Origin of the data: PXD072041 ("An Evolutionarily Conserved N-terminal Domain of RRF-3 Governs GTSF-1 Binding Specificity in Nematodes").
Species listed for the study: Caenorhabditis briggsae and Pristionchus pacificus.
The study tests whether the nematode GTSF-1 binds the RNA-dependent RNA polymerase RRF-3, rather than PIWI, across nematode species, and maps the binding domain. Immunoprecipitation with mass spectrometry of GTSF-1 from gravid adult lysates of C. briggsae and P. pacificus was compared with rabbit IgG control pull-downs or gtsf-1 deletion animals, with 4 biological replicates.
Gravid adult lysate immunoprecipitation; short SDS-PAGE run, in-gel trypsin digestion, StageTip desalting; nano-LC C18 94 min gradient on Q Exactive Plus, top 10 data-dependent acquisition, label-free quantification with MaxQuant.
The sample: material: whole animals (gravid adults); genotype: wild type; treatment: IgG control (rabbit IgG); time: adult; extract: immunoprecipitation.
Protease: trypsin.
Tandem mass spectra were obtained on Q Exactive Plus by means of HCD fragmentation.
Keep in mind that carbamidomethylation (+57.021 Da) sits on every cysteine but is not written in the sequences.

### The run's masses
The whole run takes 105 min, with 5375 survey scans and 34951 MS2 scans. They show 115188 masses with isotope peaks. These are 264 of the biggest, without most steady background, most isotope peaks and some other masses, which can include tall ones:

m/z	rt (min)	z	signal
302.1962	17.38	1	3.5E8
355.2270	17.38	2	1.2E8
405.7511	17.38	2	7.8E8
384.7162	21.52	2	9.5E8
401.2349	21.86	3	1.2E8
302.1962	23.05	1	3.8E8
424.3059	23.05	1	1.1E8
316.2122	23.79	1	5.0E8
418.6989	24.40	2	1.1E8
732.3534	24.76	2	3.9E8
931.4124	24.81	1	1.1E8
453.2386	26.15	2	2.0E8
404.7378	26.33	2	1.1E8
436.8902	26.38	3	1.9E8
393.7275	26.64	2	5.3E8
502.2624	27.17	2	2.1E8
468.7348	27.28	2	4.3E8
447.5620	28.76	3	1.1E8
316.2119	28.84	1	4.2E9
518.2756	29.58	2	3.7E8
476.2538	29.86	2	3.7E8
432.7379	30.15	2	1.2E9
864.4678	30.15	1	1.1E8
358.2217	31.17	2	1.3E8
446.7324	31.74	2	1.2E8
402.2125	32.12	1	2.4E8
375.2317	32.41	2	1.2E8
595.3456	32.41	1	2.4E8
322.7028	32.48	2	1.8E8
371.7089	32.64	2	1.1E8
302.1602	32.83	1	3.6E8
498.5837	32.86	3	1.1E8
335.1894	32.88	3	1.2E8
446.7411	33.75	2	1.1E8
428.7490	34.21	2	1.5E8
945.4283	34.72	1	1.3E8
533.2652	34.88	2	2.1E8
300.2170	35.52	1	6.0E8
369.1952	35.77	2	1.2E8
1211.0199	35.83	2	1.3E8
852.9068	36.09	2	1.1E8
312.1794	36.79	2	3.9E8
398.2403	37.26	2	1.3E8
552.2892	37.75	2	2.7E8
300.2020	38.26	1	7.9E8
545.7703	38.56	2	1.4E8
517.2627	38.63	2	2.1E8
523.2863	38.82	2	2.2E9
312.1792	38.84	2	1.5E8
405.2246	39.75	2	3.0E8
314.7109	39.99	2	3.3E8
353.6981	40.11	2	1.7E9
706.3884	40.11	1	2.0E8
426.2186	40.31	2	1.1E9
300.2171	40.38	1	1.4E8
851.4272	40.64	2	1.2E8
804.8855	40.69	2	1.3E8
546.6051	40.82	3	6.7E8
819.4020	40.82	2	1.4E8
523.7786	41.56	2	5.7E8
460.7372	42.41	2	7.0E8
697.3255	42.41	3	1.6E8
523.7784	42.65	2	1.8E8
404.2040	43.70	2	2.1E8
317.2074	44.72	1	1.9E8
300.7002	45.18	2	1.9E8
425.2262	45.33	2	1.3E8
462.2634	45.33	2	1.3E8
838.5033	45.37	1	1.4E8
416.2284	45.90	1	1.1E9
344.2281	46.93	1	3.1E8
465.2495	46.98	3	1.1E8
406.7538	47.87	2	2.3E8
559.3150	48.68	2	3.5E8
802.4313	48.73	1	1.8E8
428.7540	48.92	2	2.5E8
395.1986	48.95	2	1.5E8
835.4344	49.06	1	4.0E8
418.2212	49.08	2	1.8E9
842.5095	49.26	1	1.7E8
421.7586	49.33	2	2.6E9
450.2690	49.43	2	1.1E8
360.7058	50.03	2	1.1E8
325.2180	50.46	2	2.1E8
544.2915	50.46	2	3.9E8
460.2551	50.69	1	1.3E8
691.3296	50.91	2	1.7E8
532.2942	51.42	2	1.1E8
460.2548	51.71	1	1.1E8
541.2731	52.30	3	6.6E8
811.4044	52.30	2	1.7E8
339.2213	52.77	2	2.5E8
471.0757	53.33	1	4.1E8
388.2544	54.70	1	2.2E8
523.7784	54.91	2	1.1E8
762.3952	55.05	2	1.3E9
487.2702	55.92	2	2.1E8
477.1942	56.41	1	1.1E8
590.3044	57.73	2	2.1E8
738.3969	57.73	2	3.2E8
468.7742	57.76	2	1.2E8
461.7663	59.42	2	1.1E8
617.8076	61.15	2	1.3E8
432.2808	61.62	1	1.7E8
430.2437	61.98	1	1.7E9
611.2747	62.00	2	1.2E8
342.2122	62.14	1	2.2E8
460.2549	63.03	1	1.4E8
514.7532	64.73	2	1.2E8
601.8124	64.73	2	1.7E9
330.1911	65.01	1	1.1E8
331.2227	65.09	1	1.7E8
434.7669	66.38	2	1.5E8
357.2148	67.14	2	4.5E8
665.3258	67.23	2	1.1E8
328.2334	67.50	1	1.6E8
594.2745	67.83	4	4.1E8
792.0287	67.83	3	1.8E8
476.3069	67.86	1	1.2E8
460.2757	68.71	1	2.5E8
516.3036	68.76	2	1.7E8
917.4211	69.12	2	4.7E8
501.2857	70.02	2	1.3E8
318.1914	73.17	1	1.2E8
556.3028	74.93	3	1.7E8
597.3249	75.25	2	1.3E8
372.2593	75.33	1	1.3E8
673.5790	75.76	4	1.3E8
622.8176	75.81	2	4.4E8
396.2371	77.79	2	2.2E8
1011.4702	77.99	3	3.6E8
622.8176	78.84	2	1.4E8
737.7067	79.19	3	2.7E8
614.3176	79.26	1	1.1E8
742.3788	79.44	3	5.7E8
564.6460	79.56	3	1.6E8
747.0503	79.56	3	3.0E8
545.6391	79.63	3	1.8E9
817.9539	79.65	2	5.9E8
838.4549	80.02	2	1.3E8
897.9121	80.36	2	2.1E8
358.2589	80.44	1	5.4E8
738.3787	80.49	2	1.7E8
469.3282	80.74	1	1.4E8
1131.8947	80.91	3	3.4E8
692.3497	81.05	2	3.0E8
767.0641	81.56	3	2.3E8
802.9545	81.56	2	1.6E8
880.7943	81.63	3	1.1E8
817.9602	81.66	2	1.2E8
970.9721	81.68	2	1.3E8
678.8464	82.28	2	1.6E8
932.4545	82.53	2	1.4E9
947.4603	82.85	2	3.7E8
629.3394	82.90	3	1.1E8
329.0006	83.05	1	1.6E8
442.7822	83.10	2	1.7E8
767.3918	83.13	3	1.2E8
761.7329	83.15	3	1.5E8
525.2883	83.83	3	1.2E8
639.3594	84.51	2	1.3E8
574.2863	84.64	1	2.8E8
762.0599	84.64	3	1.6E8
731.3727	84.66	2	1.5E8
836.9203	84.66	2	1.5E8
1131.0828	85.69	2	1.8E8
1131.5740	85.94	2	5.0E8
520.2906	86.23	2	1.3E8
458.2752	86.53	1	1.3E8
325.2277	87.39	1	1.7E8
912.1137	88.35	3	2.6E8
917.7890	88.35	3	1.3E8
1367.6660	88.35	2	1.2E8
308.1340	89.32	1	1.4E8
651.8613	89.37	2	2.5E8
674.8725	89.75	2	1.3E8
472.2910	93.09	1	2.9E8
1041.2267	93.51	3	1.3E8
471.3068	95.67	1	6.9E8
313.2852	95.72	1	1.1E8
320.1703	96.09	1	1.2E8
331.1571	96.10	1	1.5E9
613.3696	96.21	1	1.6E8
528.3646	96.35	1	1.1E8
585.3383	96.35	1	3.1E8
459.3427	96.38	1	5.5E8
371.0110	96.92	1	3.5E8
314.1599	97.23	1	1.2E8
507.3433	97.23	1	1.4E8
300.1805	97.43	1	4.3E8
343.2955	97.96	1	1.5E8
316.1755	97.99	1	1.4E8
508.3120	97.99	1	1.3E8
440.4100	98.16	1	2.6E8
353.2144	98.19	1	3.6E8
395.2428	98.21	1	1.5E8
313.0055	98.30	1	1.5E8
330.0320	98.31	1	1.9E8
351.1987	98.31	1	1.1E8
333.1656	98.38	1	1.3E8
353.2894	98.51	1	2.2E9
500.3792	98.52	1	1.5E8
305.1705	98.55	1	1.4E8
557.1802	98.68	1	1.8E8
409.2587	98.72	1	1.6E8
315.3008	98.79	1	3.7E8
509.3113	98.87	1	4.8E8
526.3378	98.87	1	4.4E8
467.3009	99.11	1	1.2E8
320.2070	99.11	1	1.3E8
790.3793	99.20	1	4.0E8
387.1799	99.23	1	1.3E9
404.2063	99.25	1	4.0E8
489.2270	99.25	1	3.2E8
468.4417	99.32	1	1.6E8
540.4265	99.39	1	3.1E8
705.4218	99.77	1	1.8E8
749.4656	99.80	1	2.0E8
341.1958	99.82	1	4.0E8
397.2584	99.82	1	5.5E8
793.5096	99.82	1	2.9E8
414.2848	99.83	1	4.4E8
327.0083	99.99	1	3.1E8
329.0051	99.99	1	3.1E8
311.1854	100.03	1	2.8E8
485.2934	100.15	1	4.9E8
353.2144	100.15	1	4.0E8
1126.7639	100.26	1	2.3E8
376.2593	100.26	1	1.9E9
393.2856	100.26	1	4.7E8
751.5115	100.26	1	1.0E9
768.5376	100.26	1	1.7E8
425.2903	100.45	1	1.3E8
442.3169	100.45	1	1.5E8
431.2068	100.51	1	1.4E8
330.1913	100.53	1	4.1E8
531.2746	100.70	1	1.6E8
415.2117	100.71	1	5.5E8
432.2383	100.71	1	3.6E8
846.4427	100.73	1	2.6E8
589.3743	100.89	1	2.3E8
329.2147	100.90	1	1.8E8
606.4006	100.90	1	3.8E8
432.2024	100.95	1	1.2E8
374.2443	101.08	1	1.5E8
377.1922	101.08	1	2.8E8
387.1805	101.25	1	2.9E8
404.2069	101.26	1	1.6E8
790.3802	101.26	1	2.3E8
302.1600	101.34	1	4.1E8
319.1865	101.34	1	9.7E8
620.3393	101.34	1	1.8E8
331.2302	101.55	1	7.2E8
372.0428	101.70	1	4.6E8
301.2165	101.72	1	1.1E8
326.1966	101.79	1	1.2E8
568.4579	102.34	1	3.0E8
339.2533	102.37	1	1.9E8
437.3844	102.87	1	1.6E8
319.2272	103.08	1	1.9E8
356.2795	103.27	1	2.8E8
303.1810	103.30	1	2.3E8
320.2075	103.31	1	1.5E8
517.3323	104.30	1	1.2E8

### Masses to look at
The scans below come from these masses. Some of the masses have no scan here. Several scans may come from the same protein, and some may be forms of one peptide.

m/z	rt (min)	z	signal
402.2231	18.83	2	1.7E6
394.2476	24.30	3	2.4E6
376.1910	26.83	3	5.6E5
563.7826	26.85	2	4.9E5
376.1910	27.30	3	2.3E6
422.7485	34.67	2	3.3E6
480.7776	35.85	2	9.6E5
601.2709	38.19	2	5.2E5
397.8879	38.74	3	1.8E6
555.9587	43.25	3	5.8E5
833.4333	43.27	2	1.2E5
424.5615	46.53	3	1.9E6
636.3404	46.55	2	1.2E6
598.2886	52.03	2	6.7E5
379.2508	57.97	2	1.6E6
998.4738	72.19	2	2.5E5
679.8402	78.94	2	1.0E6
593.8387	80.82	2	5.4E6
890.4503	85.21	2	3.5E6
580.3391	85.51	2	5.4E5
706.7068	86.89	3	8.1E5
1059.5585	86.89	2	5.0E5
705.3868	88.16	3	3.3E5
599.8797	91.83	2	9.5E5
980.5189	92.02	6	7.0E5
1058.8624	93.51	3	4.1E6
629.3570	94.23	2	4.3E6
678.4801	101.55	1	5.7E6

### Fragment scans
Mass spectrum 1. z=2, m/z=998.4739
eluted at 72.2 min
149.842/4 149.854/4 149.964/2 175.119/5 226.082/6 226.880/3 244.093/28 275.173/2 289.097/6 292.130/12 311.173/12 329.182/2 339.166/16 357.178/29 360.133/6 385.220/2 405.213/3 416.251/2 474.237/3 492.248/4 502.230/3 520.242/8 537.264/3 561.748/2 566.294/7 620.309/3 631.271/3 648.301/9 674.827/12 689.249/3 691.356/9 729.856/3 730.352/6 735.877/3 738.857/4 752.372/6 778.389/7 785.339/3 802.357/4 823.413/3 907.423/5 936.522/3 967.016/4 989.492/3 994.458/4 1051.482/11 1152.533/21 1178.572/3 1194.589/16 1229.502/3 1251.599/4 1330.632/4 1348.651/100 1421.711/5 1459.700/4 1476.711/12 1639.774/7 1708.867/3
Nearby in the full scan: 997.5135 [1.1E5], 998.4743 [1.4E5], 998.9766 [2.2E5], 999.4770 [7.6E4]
Putative IDs:
1. ENIYQPVTGSESPANSFR (confidence 99%)
Protein: INB domain-containing protein (WBGene00111373, A0A2A6D096, Pristionchus pacificus)
Identified fragments: 1348.651 (y13+); 357.178 (b3+); 244.093 (b2+); 1152.533 (y11+); 339.166 (b3-H2O+); 1476.711 (y14+); 292.130 (internal-YQ); 674.827 (y13++); 1051.482 (y10+); 648.301 (b5+); 691.356 (y6+); 520.242 (b4+); 778.389 (y7+); 1639.774 (y15+); 730.352 (y14-NH3++); 226.082 (b2-H2O+); 907.423 (y8+); 175.119 (y1+); 994.458 (y9+); 738.857 (y14++); 492.248 (a4+); 1251.599 (y12+); 1330.632 (y13-H2O+); 502.230 (b4-H2O+); 405.213 (internal-IYQ); 620.309 (a5+); 729.856 (y14-H2O++); 631.271 (b5-NH3+); 329.182 (a3+)

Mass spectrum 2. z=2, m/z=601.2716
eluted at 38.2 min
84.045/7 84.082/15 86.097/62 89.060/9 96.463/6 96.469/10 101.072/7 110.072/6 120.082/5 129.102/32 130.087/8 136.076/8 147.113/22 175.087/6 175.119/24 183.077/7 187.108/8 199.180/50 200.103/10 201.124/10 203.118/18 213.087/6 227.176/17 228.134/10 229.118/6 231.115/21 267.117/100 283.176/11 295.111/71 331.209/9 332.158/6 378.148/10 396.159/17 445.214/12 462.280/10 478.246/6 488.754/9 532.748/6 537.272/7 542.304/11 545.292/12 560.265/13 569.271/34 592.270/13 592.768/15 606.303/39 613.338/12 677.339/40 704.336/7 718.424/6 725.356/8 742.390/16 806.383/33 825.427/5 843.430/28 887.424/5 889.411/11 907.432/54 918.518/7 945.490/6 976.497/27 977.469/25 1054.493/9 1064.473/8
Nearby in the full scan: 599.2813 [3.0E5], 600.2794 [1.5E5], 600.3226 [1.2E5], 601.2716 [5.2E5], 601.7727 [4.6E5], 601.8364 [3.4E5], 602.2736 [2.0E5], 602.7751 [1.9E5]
Putative IDs:
1. M(ox)FTEAGAM(ox)GVR (confidence 99%)
Protein: T-complex protein 1 subunit alpha (WBGene00204270, A0A2A6CXQ8, Pristionchus pacificus)
Identified fragments: 267.117 (a2+); 295.111 (b2+); 907.432 (y9+); 677.339 (y7+); 606.303 (y6+); 569.271 (prec-CH4SO++); 806.383 (y8+); 843.430 (y9-CH4SO+); 175.119 (y1+); 231.115 (b2-CH4SO+); 396.159 (b3+); 742.390 (y8-CH4SO+); 592.768 (prec-H2O++ isotope); 592.270 (prec-H2O++); 613.338 (y7-CH4SO+); 445.214 (y9-H2O++); 542.304 (y6-CH4SO+); 378.148 (b3-H2O+); 200.103 (internal-AGA); 331.209 (y3+); 1054.493 (y10+); 84.045 (Imm-E-H2O); 478.246 (y4+); 332.158 (b3-CH4SO+); 120.082 (Imm-F)

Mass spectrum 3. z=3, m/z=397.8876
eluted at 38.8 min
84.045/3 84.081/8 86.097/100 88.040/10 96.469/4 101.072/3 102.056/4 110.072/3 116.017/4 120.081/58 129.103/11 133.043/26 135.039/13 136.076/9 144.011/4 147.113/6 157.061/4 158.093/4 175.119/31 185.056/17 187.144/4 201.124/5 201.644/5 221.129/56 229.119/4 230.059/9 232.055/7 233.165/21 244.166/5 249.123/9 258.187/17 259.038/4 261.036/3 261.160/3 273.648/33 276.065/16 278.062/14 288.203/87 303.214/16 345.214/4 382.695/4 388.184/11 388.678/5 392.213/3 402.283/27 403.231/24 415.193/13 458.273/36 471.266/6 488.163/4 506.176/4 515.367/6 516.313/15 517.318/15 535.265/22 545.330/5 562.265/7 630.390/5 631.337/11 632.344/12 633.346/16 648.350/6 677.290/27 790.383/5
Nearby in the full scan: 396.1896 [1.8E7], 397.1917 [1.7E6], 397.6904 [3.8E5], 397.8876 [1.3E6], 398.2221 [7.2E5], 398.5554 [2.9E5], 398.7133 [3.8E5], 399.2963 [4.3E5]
Putative IDs:
1. REEFDIVKR (confidence 99%)
Protein: T-complex protein 1 subunit alpha (WBGene00204270, A0A2A6CXQ8, Pristionchus pacificus)
Identified fragments: 86.097 (Imm-L/I); 120.081 (Imm-F); 175.119 (y1+); 402.283 (y3+); 677.290 (b5+); 258.187 (y4++); 303.214 (y2+); 415.193 (b3+); 88.040 (Imm-D); 84.081 (Imm-K-NH3); 562.265 (b4+); 515.367 (y4+); 630.390 (y5+); 201.644 (y3++); 158.093 (y1-NH3+); 102.056 (Imm-E); 84.045 (Imm-E-H2O); 392.213 (prec-NH3+++)

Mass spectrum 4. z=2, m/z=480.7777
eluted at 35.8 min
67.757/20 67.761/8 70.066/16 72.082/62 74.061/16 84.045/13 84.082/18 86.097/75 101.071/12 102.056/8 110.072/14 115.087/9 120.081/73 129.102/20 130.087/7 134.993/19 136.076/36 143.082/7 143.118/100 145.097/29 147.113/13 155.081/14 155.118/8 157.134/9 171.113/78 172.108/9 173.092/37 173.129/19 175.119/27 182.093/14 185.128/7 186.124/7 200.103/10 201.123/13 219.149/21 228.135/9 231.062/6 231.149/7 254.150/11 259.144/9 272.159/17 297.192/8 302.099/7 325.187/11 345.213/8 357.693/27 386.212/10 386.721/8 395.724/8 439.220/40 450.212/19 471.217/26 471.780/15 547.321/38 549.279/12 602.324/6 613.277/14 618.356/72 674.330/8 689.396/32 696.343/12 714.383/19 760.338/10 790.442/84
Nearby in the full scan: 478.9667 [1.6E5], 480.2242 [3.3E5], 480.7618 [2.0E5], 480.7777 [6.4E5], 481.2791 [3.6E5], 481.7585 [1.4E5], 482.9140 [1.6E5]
Putative IDs:
1. AVTAASTALR (confidence 99%)
Protein: NADH dehydrogenase [ubiquinone] 1 alpha subcomplex subunit 2 (WBGene00280471, A0A454XPZ1, Pristionchus pacificus)
Identified fragments: 143.118 (a2+); 790.442 (y8+); 171.113 (b2+); 86.097 (Imm-L/I); 618.356 (y6+); 72.082 (Imm-V); 547.321 (y5+); 173.092 (internal-TA); 689.396 (y7+); 145.097 (internal-TA-CO); 175.119 (y1+); 173.129 (internal-VT-CO); 272.159 (b3+); 74.061 (Imm-T); 155.081 (internal-TA-H2O); 201.123 (internal-VT); 254.150 (b3-H2O+); 325.187 (b4-H2O+); 115.087 (internal-AA-CO); 157.134 (internal-AL-CO); 386.721 (y8-H2O++); 395.724 (y8++); 143.082 (internal-AA); 185.128 (internal-AL)

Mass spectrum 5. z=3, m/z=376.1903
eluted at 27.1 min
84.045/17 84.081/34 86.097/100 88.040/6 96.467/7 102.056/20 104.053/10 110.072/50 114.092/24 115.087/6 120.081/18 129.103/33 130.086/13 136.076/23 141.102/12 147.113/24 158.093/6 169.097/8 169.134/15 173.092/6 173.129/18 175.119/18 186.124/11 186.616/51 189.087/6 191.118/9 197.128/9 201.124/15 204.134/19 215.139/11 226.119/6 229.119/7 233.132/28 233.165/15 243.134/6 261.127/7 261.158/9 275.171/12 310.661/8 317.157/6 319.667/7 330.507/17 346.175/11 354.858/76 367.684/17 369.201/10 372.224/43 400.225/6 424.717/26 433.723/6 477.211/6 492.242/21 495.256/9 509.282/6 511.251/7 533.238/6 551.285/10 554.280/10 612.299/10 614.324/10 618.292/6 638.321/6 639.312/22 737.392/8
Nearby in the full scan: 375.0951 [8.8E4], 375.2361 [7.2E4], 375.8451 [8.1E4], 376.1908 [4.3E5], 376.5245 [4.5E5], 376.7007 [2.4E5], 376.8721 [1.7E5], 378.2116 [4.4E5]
Putative IDs:
1. M(ox)LEVEHPAGK (confidence 99%)
Protein: T-complex protein 1 subunit alpha (WBGene00204270, A0A2A6CXQ8, Pristionchus pacificus)
Identified fragments: 86.097 (Imm-L/I); 354.858 (prec-CH4SO+++); 186.616 (y4++); 110.072 (Imm-H); 372.224 (y4+); 84.081 (Imm-K-NH3); 129.103 (y1-H2O+); 233.132 (a2+); 424.717 (y8-H2O++); 147.113 (y1+); 102.056 (Imm-E); 204.134 (y2+); 84.045 (Imm-E-H2O); 201.124 (internal-EV-CO); 130.086 (y1-NH3+); 141.102 (internal-PA-CO); 275.171 (y3+); 186.124 (y2-H2O+); 215.139 (internal-LE-CO); 554.280 (b5-CH4SO+); 104.053 (Imm-M); 369.201 (y7++); 197.128 (b2-CH4SO+); 169.097 (internal-PA); 310.661 (y6-H2O++); 737.392 (y7+); 261.127 (b2+); 319.667 (y6++); 229.119 (internal-EV); 638.321 (y6+); 226.119 (internal-PAG); 509.282 (y5+); 433.723 (y8++); 243.134 (internal-LE)

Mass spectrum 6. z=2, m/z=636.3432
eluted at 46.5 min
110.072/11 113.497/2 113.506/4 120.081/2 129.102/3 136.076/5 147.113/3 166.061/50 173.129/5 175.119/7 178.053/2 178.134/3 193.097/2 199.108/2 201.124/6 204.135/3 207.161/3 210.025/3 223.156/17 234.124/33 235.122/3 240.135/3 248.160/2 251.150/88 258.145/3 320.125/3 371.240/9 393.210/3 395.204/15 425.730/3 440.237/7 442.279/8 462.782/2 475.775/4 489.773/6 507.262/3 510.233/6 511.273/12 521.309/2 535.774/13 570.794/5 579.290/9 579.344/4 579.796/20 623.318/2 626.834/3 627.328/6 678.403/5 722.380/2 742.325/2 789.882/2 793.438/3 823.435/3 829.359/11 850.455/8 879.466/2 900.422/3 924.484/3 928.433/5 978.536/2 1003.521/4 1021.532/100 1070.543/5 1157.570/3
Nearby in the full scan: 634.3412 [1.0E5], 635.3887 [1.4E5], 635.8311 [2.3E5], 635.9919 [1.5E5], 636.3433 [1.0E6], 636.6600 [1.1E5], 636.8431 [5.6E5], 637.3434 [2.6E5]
Putative IDs:
1. IHPTTVIN(deam)GYR (confidence 99%)
Protein: T-complex protein 1 subunit alpha (WBGene00204270, A0A2A6CXQ8, Pristionchus pacificus)
Identified fragments: 1021.532 (y9+); 251.150 (b2+); 579.796 (y10++); 223.156 (a2+); 395.204 (y3+); 511.273 (y9++); 110.072 (Imm-H); 175.119 (y1+); 627.328 (prec-H2O++); 201.124 (internal-TV); 510.233 (y4+); 136.076 (Imm-Y); 173.129 (internal-TV-CO); 570.794 (y10-H2O++); 1003.521 (y9-H2O+); 924.484 (y8+); 823.435 (y7+); 199.108 (internal-PT); 722.380 (y6+); 623.318 (y5+)

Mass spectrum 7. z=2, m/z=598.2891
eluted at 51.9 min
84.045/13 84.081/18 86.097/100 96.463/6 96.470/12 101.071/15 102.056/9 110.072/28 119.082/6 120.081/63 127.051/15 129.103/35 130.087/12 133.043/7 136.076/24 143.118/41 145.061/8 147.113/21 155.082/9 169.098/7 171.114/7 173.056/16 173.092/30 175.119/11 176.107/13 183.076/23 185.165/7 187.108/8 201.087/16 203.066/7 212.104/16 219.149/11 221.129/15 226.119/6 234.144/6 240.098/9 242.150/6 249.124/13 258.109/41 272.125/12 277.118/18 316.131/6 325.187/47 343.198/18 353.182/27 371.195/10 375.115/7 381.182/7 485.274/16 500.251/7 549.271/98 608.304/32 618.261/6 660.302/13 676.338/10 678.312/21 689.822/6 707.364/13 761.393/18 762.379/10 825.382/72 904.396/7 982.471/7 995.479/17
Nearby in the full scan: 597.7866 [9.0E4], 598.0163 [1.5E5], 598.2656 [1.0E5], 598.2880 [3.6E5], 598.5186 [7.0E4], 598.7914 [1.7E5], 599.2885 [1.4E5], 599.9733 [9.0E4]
Putative IDs:
1. EAGIFEPAM(ox)SK (confidence 99%)
Protein: T-complex protein 1 subunit alpha (WBGene00204270, A0A2A6CXQ8, Pristionchus pacificus)
Identified fragments: 86.097 (Imm-L/I); 549.271 (y5+); 825.382 (y7+); 120.081 (Imm-F); 143.118 (internal-GI-CO); 258.109 (b3+); 129.103 (y1-H2O+); 173.092 (a2+); 353.182 (b4-H2O+); 183.076 (b2-H2O+); 147.113 (y1+); 678.312 (y6+); 84.081 (Imm-K-NH3); 277.118 (internal-FE); 343.198 (a4+); 995.479 (y9+); 201.087 (b2+); 485.274 (y5-CH4SO+); 84.045 (Imm-E-H2O); 660.302 (y6-H2O+); 249.124 (internal-FE-CO); 130.087 (y1-NH3+); 371.195 (b4+); 102.056 (a1+); 240.098 (b3-H2O+); 169.098 (internal-PA); 171.114 (internal-GI); 381.182 (y3+); 500.251 (b5-H2O+); 242.150 (internal-AGI); 234.144 (y2+); 316.131 (internal-PAM(ox))

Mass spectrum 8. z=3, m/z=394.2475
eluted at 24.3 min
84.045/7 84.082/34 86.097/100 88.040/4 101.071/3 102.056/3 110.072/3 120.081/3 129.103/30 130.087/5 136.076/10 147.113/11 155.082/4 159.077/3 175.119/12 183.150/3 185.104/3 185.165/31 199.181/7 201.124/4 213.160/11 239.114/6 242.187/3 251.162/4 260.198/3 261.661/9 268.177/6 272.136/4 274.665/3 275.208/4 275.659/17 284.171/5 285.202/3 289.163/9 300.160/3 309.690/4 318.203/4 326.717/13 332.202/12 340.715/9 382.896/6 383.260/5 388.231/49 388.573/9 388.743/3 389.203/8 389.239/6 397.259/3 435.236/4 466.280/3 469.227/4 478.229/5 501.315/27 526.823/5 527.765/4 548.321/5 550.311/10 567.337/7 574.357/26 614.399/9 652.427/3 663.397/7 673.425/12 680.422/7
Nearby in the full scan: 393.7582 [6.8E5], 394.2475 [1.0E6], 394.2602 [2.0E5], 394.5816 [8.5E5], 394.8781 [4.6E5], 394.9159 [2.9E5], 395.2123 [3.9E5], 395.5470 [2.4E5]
Putative IDs:
1. KRPGQLIVNR (confidence 99%)
Protein: Complex I-SGDH (WBGene00109083, A0A2A6B6E4, Pristionchus pacificus)
Identified fragments: 86.097 (Imm-L/I); 388.231 (y3+); 84.082 (Imm-K-NH3); 185.165 (internal-IV-CO); 501.315 (y4+); 275.659 (b5-NH3++); 175.119 (y1+); 332.202 (b6-NH3++); 213.160 (internal-IV); 550.311 (b5-NH3+); 614.399 (y5+); 289.163 (y2+); 388.573 (prec-NH3+++); 340.715 (b6++); 680.422 (b6+); 663.397 (b6-NH3+); 567.337 (b5+); 84.045 (Imm-Q-NH3); 268.177 (b2-NH3+); 526.823 (y9++); 284.171 (b5++); 155.082 (internal-PG); 251.162 (y4++); 272.136 (y2-NH3+); 101.071 (Imm-Q); 397.259 (b7++); 652.427 (a6+); 388.743 (b7-NH3++); 285.202 (b2+)

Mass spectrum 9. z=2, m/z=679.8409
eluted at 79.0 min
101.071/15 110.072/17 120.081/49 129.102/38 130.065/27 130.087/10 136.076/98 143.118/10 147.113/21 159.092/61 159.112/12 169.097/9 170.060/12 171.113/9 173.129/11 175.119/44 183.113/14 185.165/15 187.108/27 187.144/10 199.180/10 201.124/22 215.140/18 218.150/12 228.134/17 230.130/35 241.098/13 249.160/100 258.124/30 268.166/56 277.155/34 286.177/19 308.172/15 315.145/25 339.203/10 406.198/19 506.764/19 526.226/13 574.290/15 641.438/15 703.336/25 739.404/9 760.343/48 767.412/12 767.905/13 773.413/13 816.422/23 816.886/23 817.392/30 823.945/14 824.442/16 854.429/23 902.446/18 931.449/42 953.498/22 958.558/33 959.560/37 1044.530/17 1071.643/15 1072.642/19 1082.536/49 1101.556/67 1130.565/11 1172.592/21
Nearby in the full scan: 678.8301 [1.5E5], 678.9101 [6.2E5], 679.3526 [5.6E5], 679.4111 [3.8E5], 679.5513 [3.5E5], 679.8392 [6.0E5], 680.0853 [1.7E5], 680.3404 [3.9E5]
Putative IDs:
1. WAGLDLENGEVR (confidence 99%)
Protein: T-complex protein 1 subunit alpha (WBGene00204270, A0A2A6CXQ8, Pristionchus pacificus)
Identified fragments: 1101.556 (y10+); 159.092 (Imm-W); 175.119 (y1+); 931.449 (y8+); 230.130 (a2+); 258.124 (b2+); 315.145 (b3+); 703.336 (y6+); 816.422 (y7+); 1172.592 (y11+); 1044.530 (y9+); 574.290 (y5+)

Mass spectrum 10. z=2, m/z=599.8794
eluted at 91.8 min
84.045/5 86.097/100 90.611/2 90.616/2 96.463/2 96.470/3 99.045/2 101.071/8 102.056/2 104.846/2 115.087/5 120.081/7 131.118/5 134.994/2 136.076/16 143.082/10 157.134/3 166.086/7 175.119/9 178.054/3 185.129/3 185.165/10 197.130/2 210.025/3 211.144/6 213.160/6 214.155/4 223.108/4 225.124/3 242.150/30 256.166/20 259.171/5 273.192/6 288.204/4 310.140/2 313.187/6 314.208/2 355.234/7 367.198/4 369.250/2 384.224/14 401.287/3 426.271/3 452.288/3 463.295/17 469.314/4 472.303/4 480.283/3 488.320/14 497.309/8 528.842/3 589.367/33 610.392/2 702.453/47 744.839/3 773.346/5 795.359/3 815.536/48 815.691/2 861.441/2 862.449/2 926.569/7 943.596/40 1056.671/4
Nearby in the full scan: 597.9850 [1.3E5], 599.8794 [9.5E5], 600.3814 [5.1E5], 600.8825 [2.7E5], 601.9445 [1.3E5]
Putative IDs:
1. AAIQLLTSLLR (confidence 99%)
Protein: Uso-1 (WBGene00093692, A0A2A6BDT4, Pristionchus pacificus)
Identified fragments: 86.097 (Imm-L/I); 815.536 (y7+); 702.453 (y6+); 943.596 (y8+); 589.367 (y5+); 242.150 (internal-IQ); 256.166 (b3+); 463.295 (y8-H2O++); 384.224 (b4+); 488.320 (y4+); 143.082 (b2+); 175.119 (y1+); 101.071 (Imm-Q); 497.309 (b5+); 926.569 (y8-NH3+); 355.234 (internal-IQL); 313.187 (internal-AIQ); 115.087 (a2+); 84.045 (Imm-Q-NH3); 1056.671 (y9+); 469.314 (a5+); 472.303 (y8++); 367.198 (b4-NH3+); 288.204 (y2+); 214.155 (internal-IQ-CO); 480.283 (b5-NH3+); 185.129 (internal-AI); 401.287 (y3+); 528.842 (y9++); 157.134 (internal-AI-CO); 426.271 (internal-AIQL); 610.392 (b6+); 314.208 (internal-SLL)

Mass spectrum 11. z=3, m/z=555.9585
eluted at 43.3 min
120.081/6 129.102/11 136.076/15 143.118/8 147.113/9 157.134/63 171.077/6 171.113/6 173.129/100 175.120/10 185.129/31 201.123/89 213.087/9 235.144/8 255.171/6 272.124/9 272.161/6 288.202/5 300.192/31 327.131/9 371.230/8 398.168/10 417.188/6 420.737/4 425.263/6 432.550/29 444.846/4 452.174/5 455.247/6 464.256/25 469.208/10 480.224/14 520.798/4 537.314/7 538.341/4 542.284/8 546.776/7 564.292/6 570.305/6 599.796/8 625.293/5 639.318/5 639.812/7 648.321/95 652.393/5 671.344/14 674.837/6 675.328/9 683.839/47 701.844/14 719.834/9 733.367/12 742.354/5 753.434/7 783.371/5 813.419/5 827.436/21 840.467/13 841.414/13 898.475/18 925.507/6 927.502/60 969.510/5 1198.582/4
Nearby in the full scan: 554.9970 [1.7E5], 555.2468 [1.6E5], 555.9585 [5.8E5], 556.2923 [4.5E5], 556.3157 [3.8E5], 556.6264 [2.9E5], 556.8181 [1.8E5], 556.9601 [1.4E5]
Putative IDs:
1. SLVAPDNAAGVTHSAQK (confidence 99%)
Protein: Uso-1 (WBGene00093692, A0A2A6BDT4, Pristionchus pacificus)
Identified fragments: 173.129 (a2+); 648.321 (y13++); 201.123 (b2+); 683.839 (y14++); 300.192 (b3+); 827.436 (y8+); 898.475 (y9+); 671.344 (y6+); 733.367 (y15++); 129.102 (y1-H2O+); 398.168 (internal-APDN); 469.208 (internal-PDNAA); 327.131 (internal-PDN); 147.113 (y1+); 675.328 (y14-NH3++); 213.087 (internal-PD); 542.284 (y11++); 143.118 (internal-VA-CO); 599.796 (y12++); 371.230 (b4+); 639.812 (y13-NH3++); 171.113 (internal-VA); 570.305 (y5+); 674.837 (y14-H2O++); 969.510 (y10+); 639.318 (y13-H2O++); 1198.582 (y12+)

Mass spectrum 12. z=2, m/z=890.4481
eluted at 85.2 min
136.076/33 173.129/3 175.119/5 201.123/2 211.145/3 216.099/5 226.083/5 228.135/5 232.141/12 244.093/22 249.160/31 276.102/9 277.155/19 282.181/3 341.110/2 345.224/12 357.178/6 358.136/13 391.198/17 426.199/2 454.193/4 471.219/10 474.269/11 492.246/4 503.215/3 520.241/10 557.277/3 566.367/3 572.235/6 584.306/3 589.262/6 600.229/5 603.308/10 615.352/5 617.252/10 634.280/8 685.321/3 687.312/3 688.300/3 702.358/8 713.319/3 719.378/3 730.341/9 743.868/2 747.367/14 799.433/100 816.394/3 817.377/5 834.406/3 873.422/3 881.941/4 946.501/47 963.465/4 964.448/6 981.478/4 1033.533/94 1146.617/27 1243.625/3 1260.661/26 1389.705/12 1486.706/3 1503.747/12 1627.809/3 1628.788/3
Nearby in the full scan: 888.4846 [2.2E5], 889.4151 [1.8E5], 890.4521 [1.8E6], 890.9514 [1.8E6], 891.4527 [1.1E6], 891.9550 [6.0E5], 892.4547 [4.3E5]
Putative IDs:
1. YLNENLSFPVEELGR (confidence 99%)
Protein: T-complex protein 1 subunit alpha (WBGene00204270, A0A2A6CXQ8, Pristionchus pacificus)
Identified fragments: 799.433 (y7+); 1033.533 (y9+); 946.501 (y8+); 136.076 (Imm-Y); 249.160 (a2+); 1146.617 (y10+); 1260.661 (y11+); 244.093 (internal-NE); 277.155 (b2+); 391.198 (b3+); 747.367 (b6+); 358.136 (internal-NEN); 1503.747 (y13+); 345.224 (y3+); 232.141 (y2+); 1389.705 (y12+); 474.269 (y4+); 471.219 (internal-LNEN); 617.252 (b5-NH3+); 520.241 (b4+); 603.308 (y5+); 730.341 (b6-NH3+); 634.280 (b5+); 357.178 (internal-LNE); 964.448 (b8-NH3+); 228.135 (internal-LN); 817.377 (b7-NH3+); 226.083 (internal-NE-H2O); 175.119 (y1+); 216.099 (internal-NE-CO); 881.941 (prec-NH3++); 963.465 (b8-H2O+); 981.478 (b8+); 492.246 (a4+); 503.215 (b4-NH3+); 834.406 (b7+); 719.378 (a6+); 1243.625 (y11-NH3+); 816.394 (b7-H2O+); 173.129 (internal-LS-CO); 743.868 (y13-NH3++); 201.123 (internal-LS)

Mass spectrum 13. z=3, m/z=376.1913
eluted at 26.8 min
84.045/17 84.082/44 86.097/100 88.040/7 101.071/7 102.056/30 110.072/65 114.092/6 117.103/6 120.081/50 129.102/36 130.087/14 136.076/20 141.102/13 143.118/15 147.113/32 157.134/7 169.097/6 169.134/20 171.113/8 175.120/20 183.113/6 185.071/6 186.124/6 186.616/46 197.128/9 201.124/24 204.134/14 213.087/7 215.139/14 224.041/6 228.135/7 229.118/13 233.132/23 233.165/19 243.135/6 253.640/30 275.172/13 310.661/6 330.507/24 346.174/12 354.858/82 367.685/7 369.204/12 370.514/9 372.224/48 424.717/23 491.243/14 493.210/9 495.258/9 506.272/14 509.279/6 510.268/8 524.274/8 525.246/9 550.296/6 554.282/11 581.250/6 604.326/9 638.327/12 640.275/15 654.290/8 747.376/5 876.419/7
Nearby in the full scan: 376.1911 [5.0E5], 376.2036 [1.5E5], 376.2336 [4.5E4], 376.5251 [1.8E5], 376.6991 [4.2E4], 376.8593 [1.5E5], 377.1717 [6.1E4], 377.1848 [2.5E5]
Same precursor as scan 5 and at about the same time. The peaks in common include scan 5's y1+, y2+, y3+, y4+, y4++, y5+, y6+ and y7++.
Putative IDs:
1. M(ox)LEVEHPAGK (confidence 99%)
Protein: T-complex protein 1 subunit alpha (WBGene00204270, A0A2A6CXQ8, Pristionchus pacificus)
Identified fragments: 86.097 (Imm-L/I); 354.858 (prec-CH4SO+++); 110.072 (Imm-H); 372.224 (y4+); 186.616 (y4++); 84.082 (Imm-K-NH3); 129.102 (y1-H2O+); 147.113 (y1+); 102.056 (Imm-E); 424.717 (y8-H2O++); 233.132 (a2+); 84.045 (Imm-E-H2O); 204.134 (y2+); 130.087 (y1-NH3+); 275.172 (y3+); 369.204 (y7++); 638.327 (y6+); 554.282 (b5-CH4SO+); 197.128 (b2-CH4SO+); 370.514 (prec-NH3+++); 509.279 (y5+); 186.124 (y2-H2O+); 310.661 (y6-H2O++)

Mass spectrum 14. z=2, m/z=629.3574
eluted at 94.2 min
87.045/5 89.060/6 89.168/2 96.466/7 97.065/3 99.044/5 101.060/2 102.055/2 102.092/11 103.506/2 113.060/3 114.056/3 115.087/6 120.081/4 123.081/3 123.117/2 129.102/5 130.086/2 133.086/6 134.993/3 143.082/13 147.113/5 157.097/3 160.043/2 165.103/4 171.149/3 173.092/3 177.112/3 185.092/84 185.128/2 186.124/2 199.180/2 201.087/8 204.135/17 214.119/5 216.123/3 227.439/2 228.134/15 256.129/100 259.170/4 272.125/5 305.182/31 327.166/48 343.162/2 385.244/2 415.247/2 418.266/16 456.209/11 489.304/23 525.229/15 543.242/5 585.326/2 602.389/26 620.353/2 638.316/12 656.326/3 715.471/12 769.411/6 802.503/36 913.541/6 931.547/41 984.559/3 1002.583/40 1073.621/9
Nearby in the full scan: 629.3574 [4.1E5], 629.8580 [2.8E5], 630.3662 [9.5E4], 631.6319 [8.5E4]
Putative IDs:
1. (ac)-AAAAESILALTGK (confidence 99%)
Protein: T-complex protein 1 subunit alpha (WBGene00204270, A0A2A6CXQ8, Pristionchus pacificus)
Identified fragments: 256.129 (b3+); 185.092 (b2+); 327.166 (b4+); 931.547 (y9+); 1002.583 (y10+); 802.503 (y8+); 305.182 (y3+); 602.389 (y6+); 489.304 (y5+); 204.135 (y2+); 418.266 (y4+); 228.134 (a3+); 525.229 (b6-H2O+); 143.082 (internal-AA); 715.471 (y7+); 638.316 (b7-H2O+); 456.209 (b5+); 1073.621 (y11+); 201.087 (internal-AE); 115.087 (internal-AA-CO); 913.541 (y9-H2O+); 769.411 (b8+); 543.242 (b6+); 214.119 (internal-AAA); 272.125 (internal-AAE); 147.113 (y1+); 129.102 (y1-H2O+); 114.056 (b1+); 157.097 (a2+); 173.092 (internal-AE-CO); 656.326 (b7+); 186.124 (y2-H2O+); 385.244 (internal-SILA); 343.162 (internal-AAAE); 620.353 (prec-H2O++); 130.086 (y1-NH3+); 102.055 (Imm-E); 185.128 (internal-LA)

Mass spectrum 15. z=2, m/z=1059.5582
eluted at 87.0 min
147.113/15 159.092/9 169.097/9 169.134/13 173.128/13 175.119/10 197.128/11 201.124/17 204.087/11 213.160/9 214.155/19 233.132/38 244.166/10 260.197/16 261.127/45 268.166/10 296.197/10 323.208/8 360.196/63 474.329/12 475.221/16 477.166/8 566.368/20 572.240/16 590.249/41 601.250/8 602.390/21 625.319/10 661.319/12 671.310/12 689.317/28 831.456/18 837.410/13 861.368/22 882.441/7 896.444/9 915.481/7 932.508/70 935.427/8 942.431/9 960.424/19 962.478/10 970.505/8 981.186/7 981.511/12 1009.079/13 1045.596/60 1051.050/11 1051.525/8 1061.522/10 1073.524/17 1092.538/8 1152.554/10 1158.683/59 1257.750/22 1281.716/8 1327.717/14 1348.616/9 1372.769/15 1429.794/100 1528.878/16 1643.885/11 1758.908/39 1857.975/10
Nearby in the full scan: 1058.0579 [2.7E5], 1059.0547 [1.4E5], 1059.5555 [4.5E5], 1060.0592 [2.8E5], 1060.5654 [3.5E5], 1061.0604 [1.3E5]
Putative IDs:
1. M(ox)LVDDVGDVIITNDGATILK (confidence 99%)
Protein: T-complex protein 1 subunit alpha (WBGene00204270, A0A2A6CXQ8, Pristionchus pacificus)
Identified fragments: 1429.794 (y14+); 932.508 (y9+); 360.196 (b3+); 1045.596 (y10+); 1158.683 (y11+); 261.127 (b2+); 590.249 (b5+); 1758.908 (y17+); 233.132 (a2+); 689.317 (b6+); 1257.750 (y12+); 861.368 (b8+); 602.390 (y6+); 960.424 (b9+); 831.456 (y8+); 1073.524 (b10+); 1528.878 (y15+); 475.221 (b4+); 572.240 (b5-H2O+); 260.197 (y2+); 1372.769 (y13+); 147.113 (y1+); 474.329 (y4+); 671.310 (b6-H2O+); 661.319 (a6+); 1051.050 (prec-NH3++); 1643.885 (y16+); 197.128 (b2-CH4SO+); 625.319 (b6-CH4SO+); 296.197 (b3-CH4SO+); 1857.975 (y18+); 942.431 (b9-H2O+); 213.160 (internal-LV); 896.444 (b9-CH4SO+); 915.481 (y9-NH3+)

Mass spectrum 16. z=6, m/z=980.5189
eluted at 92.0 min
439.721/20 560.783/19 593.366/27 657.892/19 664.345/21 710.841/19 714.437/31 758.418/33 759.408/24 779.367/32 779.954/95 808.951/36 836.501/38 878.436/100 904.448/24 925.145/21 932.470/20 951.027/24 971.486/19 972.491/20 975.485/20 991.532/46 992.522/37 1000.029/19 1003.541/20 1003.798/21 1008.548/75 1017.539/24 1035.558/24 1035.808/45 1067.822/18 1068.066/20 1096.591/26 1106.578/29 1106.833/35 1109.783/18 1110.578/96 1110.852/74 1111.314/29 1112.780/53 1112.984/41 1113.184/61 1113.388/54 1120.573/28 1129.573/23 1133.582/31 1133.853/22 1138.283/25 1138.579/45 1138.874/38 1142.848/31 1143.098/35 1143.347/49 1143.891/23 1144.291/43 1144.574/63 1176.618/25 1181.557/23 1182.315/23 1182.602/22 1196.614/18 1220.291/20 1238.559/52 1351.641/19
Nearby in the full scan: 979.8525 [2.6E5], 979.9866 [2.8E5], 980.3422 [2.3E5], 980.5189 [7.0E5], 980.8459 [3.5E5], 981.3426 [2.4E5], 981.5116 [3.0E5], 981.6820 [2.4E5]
Putative IDs: no reliable match

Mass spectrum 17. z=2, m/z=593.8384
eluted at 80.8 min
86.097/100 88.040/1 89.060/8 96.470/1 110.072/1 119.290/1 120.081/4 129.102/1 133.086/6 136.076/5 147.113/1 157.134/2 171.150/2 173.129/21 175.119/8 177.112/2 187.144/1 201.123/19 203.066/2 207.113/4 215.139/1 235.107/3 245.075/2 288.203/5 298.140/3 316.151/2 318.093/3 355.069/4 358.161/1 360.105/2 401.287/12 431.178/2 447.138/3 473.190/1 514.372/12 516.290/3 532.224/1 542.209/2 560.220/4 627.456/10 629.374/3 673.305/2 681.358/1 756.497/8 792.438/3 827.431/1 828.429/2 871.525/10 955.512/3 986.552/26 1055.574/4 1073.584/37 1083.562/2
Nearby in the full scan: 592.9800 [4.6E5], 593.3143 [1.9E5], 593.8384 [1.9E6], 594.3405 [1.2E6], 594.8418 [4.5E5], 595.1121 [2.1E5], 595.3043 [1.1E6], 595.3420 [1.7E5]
Putative IDs:
1. ISDDELIIIR (confidence 99%)
Protein: T-complex protein 1 subunit alpha (WBGene00204270, A0A2A6CXQ8, Pristionchus pacificus)
Identified fragments: 86.097 (Imm-L/I); 1073.584 (y9+); 986.552 (y8+); 173.129 (a2+); 201.123 (b2+); 514.372 (y4+); 401.287 (y3+); 627.456 (y5+); 871.525 (y7+); 175.119 (y1+); 756.497 (y6+); 288.203 (y2+); 560.220 (b5+); 1055.574 (y9-H2O+); 298.140 (b3-H2O+); 447.138 (internal-SDDE); 318.093 (internal-SDD); 673.305 (b6+); 431.178 (b4+); 542.209 (b5-H2O+); 316.151 (b3+); 203.066 (internal-SD); 245.075 (internal-DE); 360.105 (internal-DDE); 532.224 (a5+); 88.040 (Imm-D); 358.161 (internal-DEL); 473.190 (internal-DDEL)

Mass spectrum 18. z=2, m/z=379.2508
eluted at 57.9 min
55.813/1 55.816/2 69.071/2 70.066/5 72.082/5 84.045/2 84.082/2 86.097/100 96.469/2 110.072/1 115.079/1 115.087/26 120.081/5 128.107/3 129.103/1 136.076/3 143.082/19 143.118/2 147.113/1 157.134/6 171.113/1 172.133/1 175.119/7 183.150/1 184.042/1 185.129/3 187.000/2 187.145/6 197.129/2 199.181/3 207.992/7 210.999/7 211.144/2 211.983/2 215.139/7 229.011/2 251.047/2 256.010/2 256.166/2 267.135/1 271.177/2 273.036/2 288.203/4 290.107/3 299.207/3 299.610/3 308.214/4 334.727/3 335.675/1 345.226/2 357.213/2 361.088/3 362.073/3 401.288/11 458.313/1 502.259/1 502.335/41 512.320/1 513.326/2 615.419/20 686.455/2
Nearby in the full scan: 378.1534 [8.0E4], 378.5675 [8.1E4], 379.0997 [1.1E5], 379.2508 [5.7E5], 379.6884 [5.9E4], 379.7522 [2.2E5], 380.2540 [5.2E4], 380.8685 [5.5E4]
Putative IDs:
1. AAITILR (confidence 99%)
Protein: T-complex protein 1 subunit alpha (WBGene00204270, A0A2A6CXQ8, Pristionchus pacificus)
Identified fragments: 86.097 (Imm-L/I); 502.335 (y4+); 115.087 (a2+); 615.419 (y5+); 143.082 (b2+); 401.288 (y3+); 175.119 (y1+); 215.139 (internal-IT); 157.134 (internal-AI-CO); 187.145 (internal-IT-CO); 308.214 (y5++); 288.203 (y2+); 299.207 (y5-H2O++); 185.129 (internal-AI); 334.727 (y6-H2O++); 686.455 (y6+); 271.177 (y2-NH3+); 256.166 (b3+); 197.129 (internal-IT-H2O); 357.213 (b4+)

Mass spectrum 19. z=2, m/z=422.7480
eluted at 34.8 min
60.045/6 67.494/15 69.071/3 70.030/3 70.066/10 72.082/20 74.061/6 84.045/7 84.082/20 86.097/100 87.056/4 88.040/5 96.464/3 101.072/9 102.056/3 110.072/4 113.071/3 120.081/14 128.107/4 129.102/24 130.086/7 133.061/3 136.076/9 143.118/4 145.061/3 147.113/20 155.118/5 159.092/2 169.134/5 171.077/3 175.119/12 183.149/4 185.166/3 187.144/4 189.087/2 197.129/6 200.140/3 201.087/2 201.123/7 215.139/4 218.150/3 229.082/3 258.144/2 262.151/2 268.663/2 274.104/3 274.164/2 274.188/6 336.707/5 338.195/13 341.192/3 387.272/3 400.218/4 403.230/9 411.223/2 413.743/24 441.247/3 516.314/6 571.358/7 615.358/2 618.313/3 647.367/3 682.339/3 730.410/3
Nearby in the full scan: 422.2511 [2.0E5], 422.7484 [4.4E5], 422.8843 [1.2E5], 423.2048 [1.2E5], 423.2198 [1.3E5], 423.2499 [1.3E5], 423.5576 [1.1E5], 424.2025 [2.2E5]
Putative IDs:
1. QSLINAAK (confidence 65%)
2. none of these (confidence 35%)
Protein: T-complex protein 1 subunit alpha (WBGene00204270, A0A2A6CXQ8, Pristionchus pacificus), if the peptide is right
Identified fragments: 86.097 (Imm-L/I); 413.743 (prec-H2O++); 129.102 (y1-H2O+); 84.082 (Imm-K-NH3); 147.113 (y1+); 403.230 (y4+); 101.072 (a1+); 130.086 (y1-NH3+); 84.045 (Imm-Q-NH3); 201.123 (y2-NH3+); 60.045 (Imm-S); 516.314 (y5+); 87.056 (Imm-N); 218.150 (y2+); 200.140 (y2-H2O+)

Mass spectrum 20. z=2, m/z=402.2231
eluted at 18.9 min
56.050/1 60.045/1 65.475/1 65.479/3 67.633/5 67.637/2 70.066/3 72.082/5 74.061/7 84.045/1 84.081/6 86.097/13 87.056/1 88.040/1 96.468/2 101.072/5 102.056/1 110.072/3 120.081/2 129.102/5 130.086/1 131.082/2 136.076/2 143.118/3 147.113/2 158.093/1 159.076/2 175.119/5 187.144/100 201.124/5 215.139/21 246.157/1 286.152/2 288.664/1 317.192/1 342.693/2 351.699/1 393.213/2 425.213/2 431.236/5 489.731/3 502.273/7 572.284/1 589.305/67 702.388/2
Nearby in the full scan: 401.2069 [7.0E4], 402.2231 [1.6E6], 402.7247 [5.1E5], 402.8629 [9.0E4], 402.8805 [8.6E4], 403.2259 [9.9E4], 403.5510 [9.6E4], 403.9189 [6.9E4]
Putative IDs:
1. TLSANAAR (confidence 99%)
Protein: T-complex protein 1 subunit alpha (WBGene00204270, A0A2A6CXQ8, Pristionchus pacificus)
Identified fragments: 187.144 (a2+); 589.305 (y6+); 215.139 (b2+); 86.097 (Imm-L/I); 74.061 (a1+); 502.273 (y5+); 175.119 (y1+); 431.236 (y4+); 201.124 (internal-LS); 393.213 (prec-H2O++); 131.082 (internal-SA-CO); 286.152 (y6-H2O++); 702.388 (y7+); 342.693 (y7-H2O++); 159.076 (internal-SA); 317.192 (y3+); 87.056 (Imm-N); 60.045 (Imm-S); 158.093 (y1-NH3+); 246.157 (y2+); 572.284 (y6-NH3+); 351.699 (y7++)

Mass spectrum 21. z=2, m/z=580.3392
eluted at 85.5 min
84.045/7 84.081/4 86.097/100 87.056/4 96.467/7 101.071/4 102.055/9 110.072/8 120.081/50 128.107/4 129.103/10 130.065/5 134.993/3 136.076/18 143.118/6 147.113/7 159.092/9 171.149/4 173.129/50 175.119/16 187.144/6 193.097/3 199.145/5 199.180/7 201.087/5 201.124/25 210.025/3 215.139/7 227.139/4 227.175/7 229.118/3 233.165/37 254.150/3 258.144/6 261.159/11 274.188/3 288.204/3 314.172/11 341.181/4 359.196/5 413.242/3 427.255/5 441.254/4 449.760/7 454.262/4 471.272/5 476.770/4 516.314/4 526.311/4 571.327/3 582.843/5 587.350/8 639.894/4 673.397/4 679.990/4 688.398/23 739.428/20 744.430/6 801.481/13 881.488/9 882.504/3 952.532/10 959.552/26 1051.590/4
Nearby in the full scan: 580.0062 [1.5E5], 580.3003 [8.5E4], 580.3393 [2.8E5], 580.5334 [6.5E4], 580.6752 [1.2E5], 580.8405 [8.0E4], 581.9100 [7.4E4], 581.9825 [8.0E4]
Putative IDs:
1. SLGTLTALLDR (confidence 99%)
Protein: Uso-1 (WBGene00093692, A0A2A6BDT4, Pristionchus pacificus)
Identified fragments: 86.097 (Imm-L/I); 173.129 (a2+); 959.552 (y9+); 201.124 (b2+); 688.398 (y6+); 739.428 (b8-H2O+); 175.119 (y1+); 801.481 (y7+); 587.350 (y5+); 227.175 (internal-LL); 215.139 (internal-TL); 199.180 (internal-LL-CO); 187.144 (internal-TL-CO); 258.144 (b3+); 471.272 (y9-H2O++); 359.196 (b4+); 516.314 (y4+); 341.181 (b4-H2O+); 454.262 (b5-H2O+); 571.327 (prec-H2O++); 229.118 (internal-LD); 413.242 (internal-ALLD)

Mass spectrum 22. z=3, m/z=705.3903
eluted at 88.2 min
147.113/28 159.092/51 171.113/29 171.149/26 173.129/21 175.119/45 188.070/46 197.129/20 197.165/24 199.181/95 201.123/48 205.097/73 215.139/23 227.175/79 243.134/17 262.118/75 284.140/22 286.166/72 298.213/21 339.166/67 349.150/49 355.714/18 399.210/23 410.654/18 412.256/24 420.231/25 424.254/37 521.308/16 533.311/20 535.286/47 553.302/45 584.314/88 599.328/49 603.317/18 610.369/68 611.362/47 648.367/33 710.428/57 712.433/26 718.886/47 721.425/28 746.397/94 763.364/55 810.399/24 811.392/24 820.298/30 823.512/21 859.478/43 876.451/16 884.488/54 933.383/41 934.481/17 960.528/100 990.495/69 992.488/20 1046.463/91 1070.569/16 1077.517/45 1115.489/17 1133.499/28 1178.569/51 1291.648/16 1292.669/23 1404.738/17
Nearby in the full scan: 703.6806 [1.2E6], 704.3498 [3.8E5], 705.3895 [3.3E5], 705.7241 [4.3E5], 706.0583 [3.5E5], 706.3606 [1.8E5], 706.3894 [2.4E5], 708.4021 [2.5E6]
Putative IDs:
1. ILAAGANVILTSGGIDDLCLK (confidence 99%)
Protein: T-complex protein 1 subunit alpha (WBGene00204270, A0A2A6CXQ8, Pristionchus pacificus)
Identified fragments: 199.181 (a2+); 227.175 (b2+); 990.495 (y9+); 710.428 (b8+); 763.364 (y6+); 1178.569 (y11+); 611.362 (b7+); 1077.517 (y10+); 147.113 (y1+); 420.231 (y3+); 823.512 (b9+); 298.213 (b3+); 533.311 (y4+); 1404.738 (y13+); 876.451 (y7+); 1291.648 (y12+)

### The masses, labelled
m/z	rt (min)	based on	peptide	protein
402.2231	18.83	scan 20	TLSANAAR	T-complex protein 1 subunit alpha (A0A2A6CXQ8)
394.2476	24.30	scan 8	KRPGQLIVNR	Complex I-SGDH (A0A2A6B6E4)
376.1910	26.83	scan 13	M(ox)LEVEHPAGK	T-complex protein 1 subunit alpha (A0A2A6CXQ8)
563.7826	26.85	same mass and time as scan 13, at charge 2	M(ox)LEVEHPAGK	T-complex protein 1 subunit alpha (A0A2A6CXQ8)
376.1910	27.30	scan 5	M(ox)LEVEHPAGK	T-complex protein 1 subunit alpha (A0A2A6CXQ8)
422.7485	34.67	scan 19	QSLINAAK (uncertain)	T-complex protein 1 subunit alpha (A0A2A6CXQ8), if the peptide is right
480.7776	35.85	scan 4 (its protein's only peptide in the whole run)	AVTAASTALR	NADH dehydrogenase [ubiquinone] 1 alpha subcomplex subunit 2 (A0A454XPZ1) (rests on one peptide)
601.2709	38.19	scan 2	M(ox)FTEAGAM(ox)GVR	T-complex protein 1 subunit alpha (A0A2A6CXQ8)
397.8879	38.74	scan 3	REEFDIVKR	T-complex protein 1 subunit alpha (A0A2A6CXQ8)
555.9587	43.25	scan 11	SLVAPDNAAGVTHSAQK	Uso-1 (A0A2A6BDT4)
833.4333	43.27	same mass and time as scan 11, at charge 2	SLVAPDNAAGVTHSAQK	Uso-1 (A0A2A6BDT4)
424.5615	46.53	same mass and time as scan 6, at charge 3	IHPTTVIN(deam)GYR	T-complex protein 1 subunit alpha (A0A2A6CXQ8)
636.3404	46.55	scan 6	IHPTTVIN(deam)GYR	T-complex protein 1 subunit alpha (A0A2A6CXQ8)
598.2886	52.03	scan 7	EAGIFEPAM(ox)SK	T-complex protein 1 subunit alpha (A0A2A6CXQ8)
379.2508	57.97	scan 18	AAITILR	T-complex protein 1 subunit alpha (A0A2A6CXQ8)
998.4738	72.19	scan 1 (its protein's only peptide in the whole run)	ENIYQPVTGSESPANSFR	INB domain-containing protein (A0A2A6D096) (rests on one peptide)
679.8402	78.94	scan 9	WAGLDLENGEVR	T-complex protein 1 subunit alpha (A0A2A6CXQ8)
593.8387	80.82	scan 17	ISDDELIIIR	T-complex protein 1 subunit alpha (A0A2A6CXQ8)
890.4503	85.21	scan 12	YLNENLSFPVEELGR	T-complex protein 1 subunit alpha (A0A2A6CXQ8)
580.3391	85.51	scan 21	SLGTLTALLDR	Uso-1 (A0A2A6BDT4)
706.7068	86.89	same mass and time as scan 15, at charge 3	M(ox)LVDDVGDVIITNDGATILK	T-complex protein 1 subunit alpha (A0A2A6CXQ8)
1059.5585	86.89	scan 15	M(ox)LVDDVGDVIITNDGATILK	T-complex protein 1 subunit alpha (A0A2A6CXQ8)
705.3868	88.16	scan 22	ILAAGANVILTSGGIDDLCLK	T-complex protein 1 subunit alpha (A0A2A6CXQ8)
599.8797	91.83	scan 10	AAIQLLTSLLR	Uso-1 (A0A2A6BDT4)
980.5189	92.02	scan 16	not assigned	-
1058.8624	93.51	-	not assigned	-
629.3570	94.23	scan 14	(ac)-AAAAESILALTGK	T-complex protein 1 subunit alpha (A0A2A6CXQ8)
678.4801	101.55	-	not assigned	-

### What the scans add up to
- Scans 2, 3, 5, 6, 7, 9, 12, 13, 14, 15, 17, 18, 20 and 22: 13 peptides of T-complex protein 1 subunit alpha (WBGene00204270, A0A2A6CXQ8, Pristionchus pacificus). These scans cover residues 2-14, 48-77, 116-126, 135-149, 270-278, 283-314, 361-370, 456-463, 490-501, 505-515 and 525-531 of its 552 residues. Scan 19 may belong here too.
- Scans 10, 11 and 21: 3 peptides of Uso-1 (WBGene00093692, A0A2A6BDT4, Pristionchus pacificus). These scans cover residues 136-146, 284-300 and 560-570 of its 1173 residues.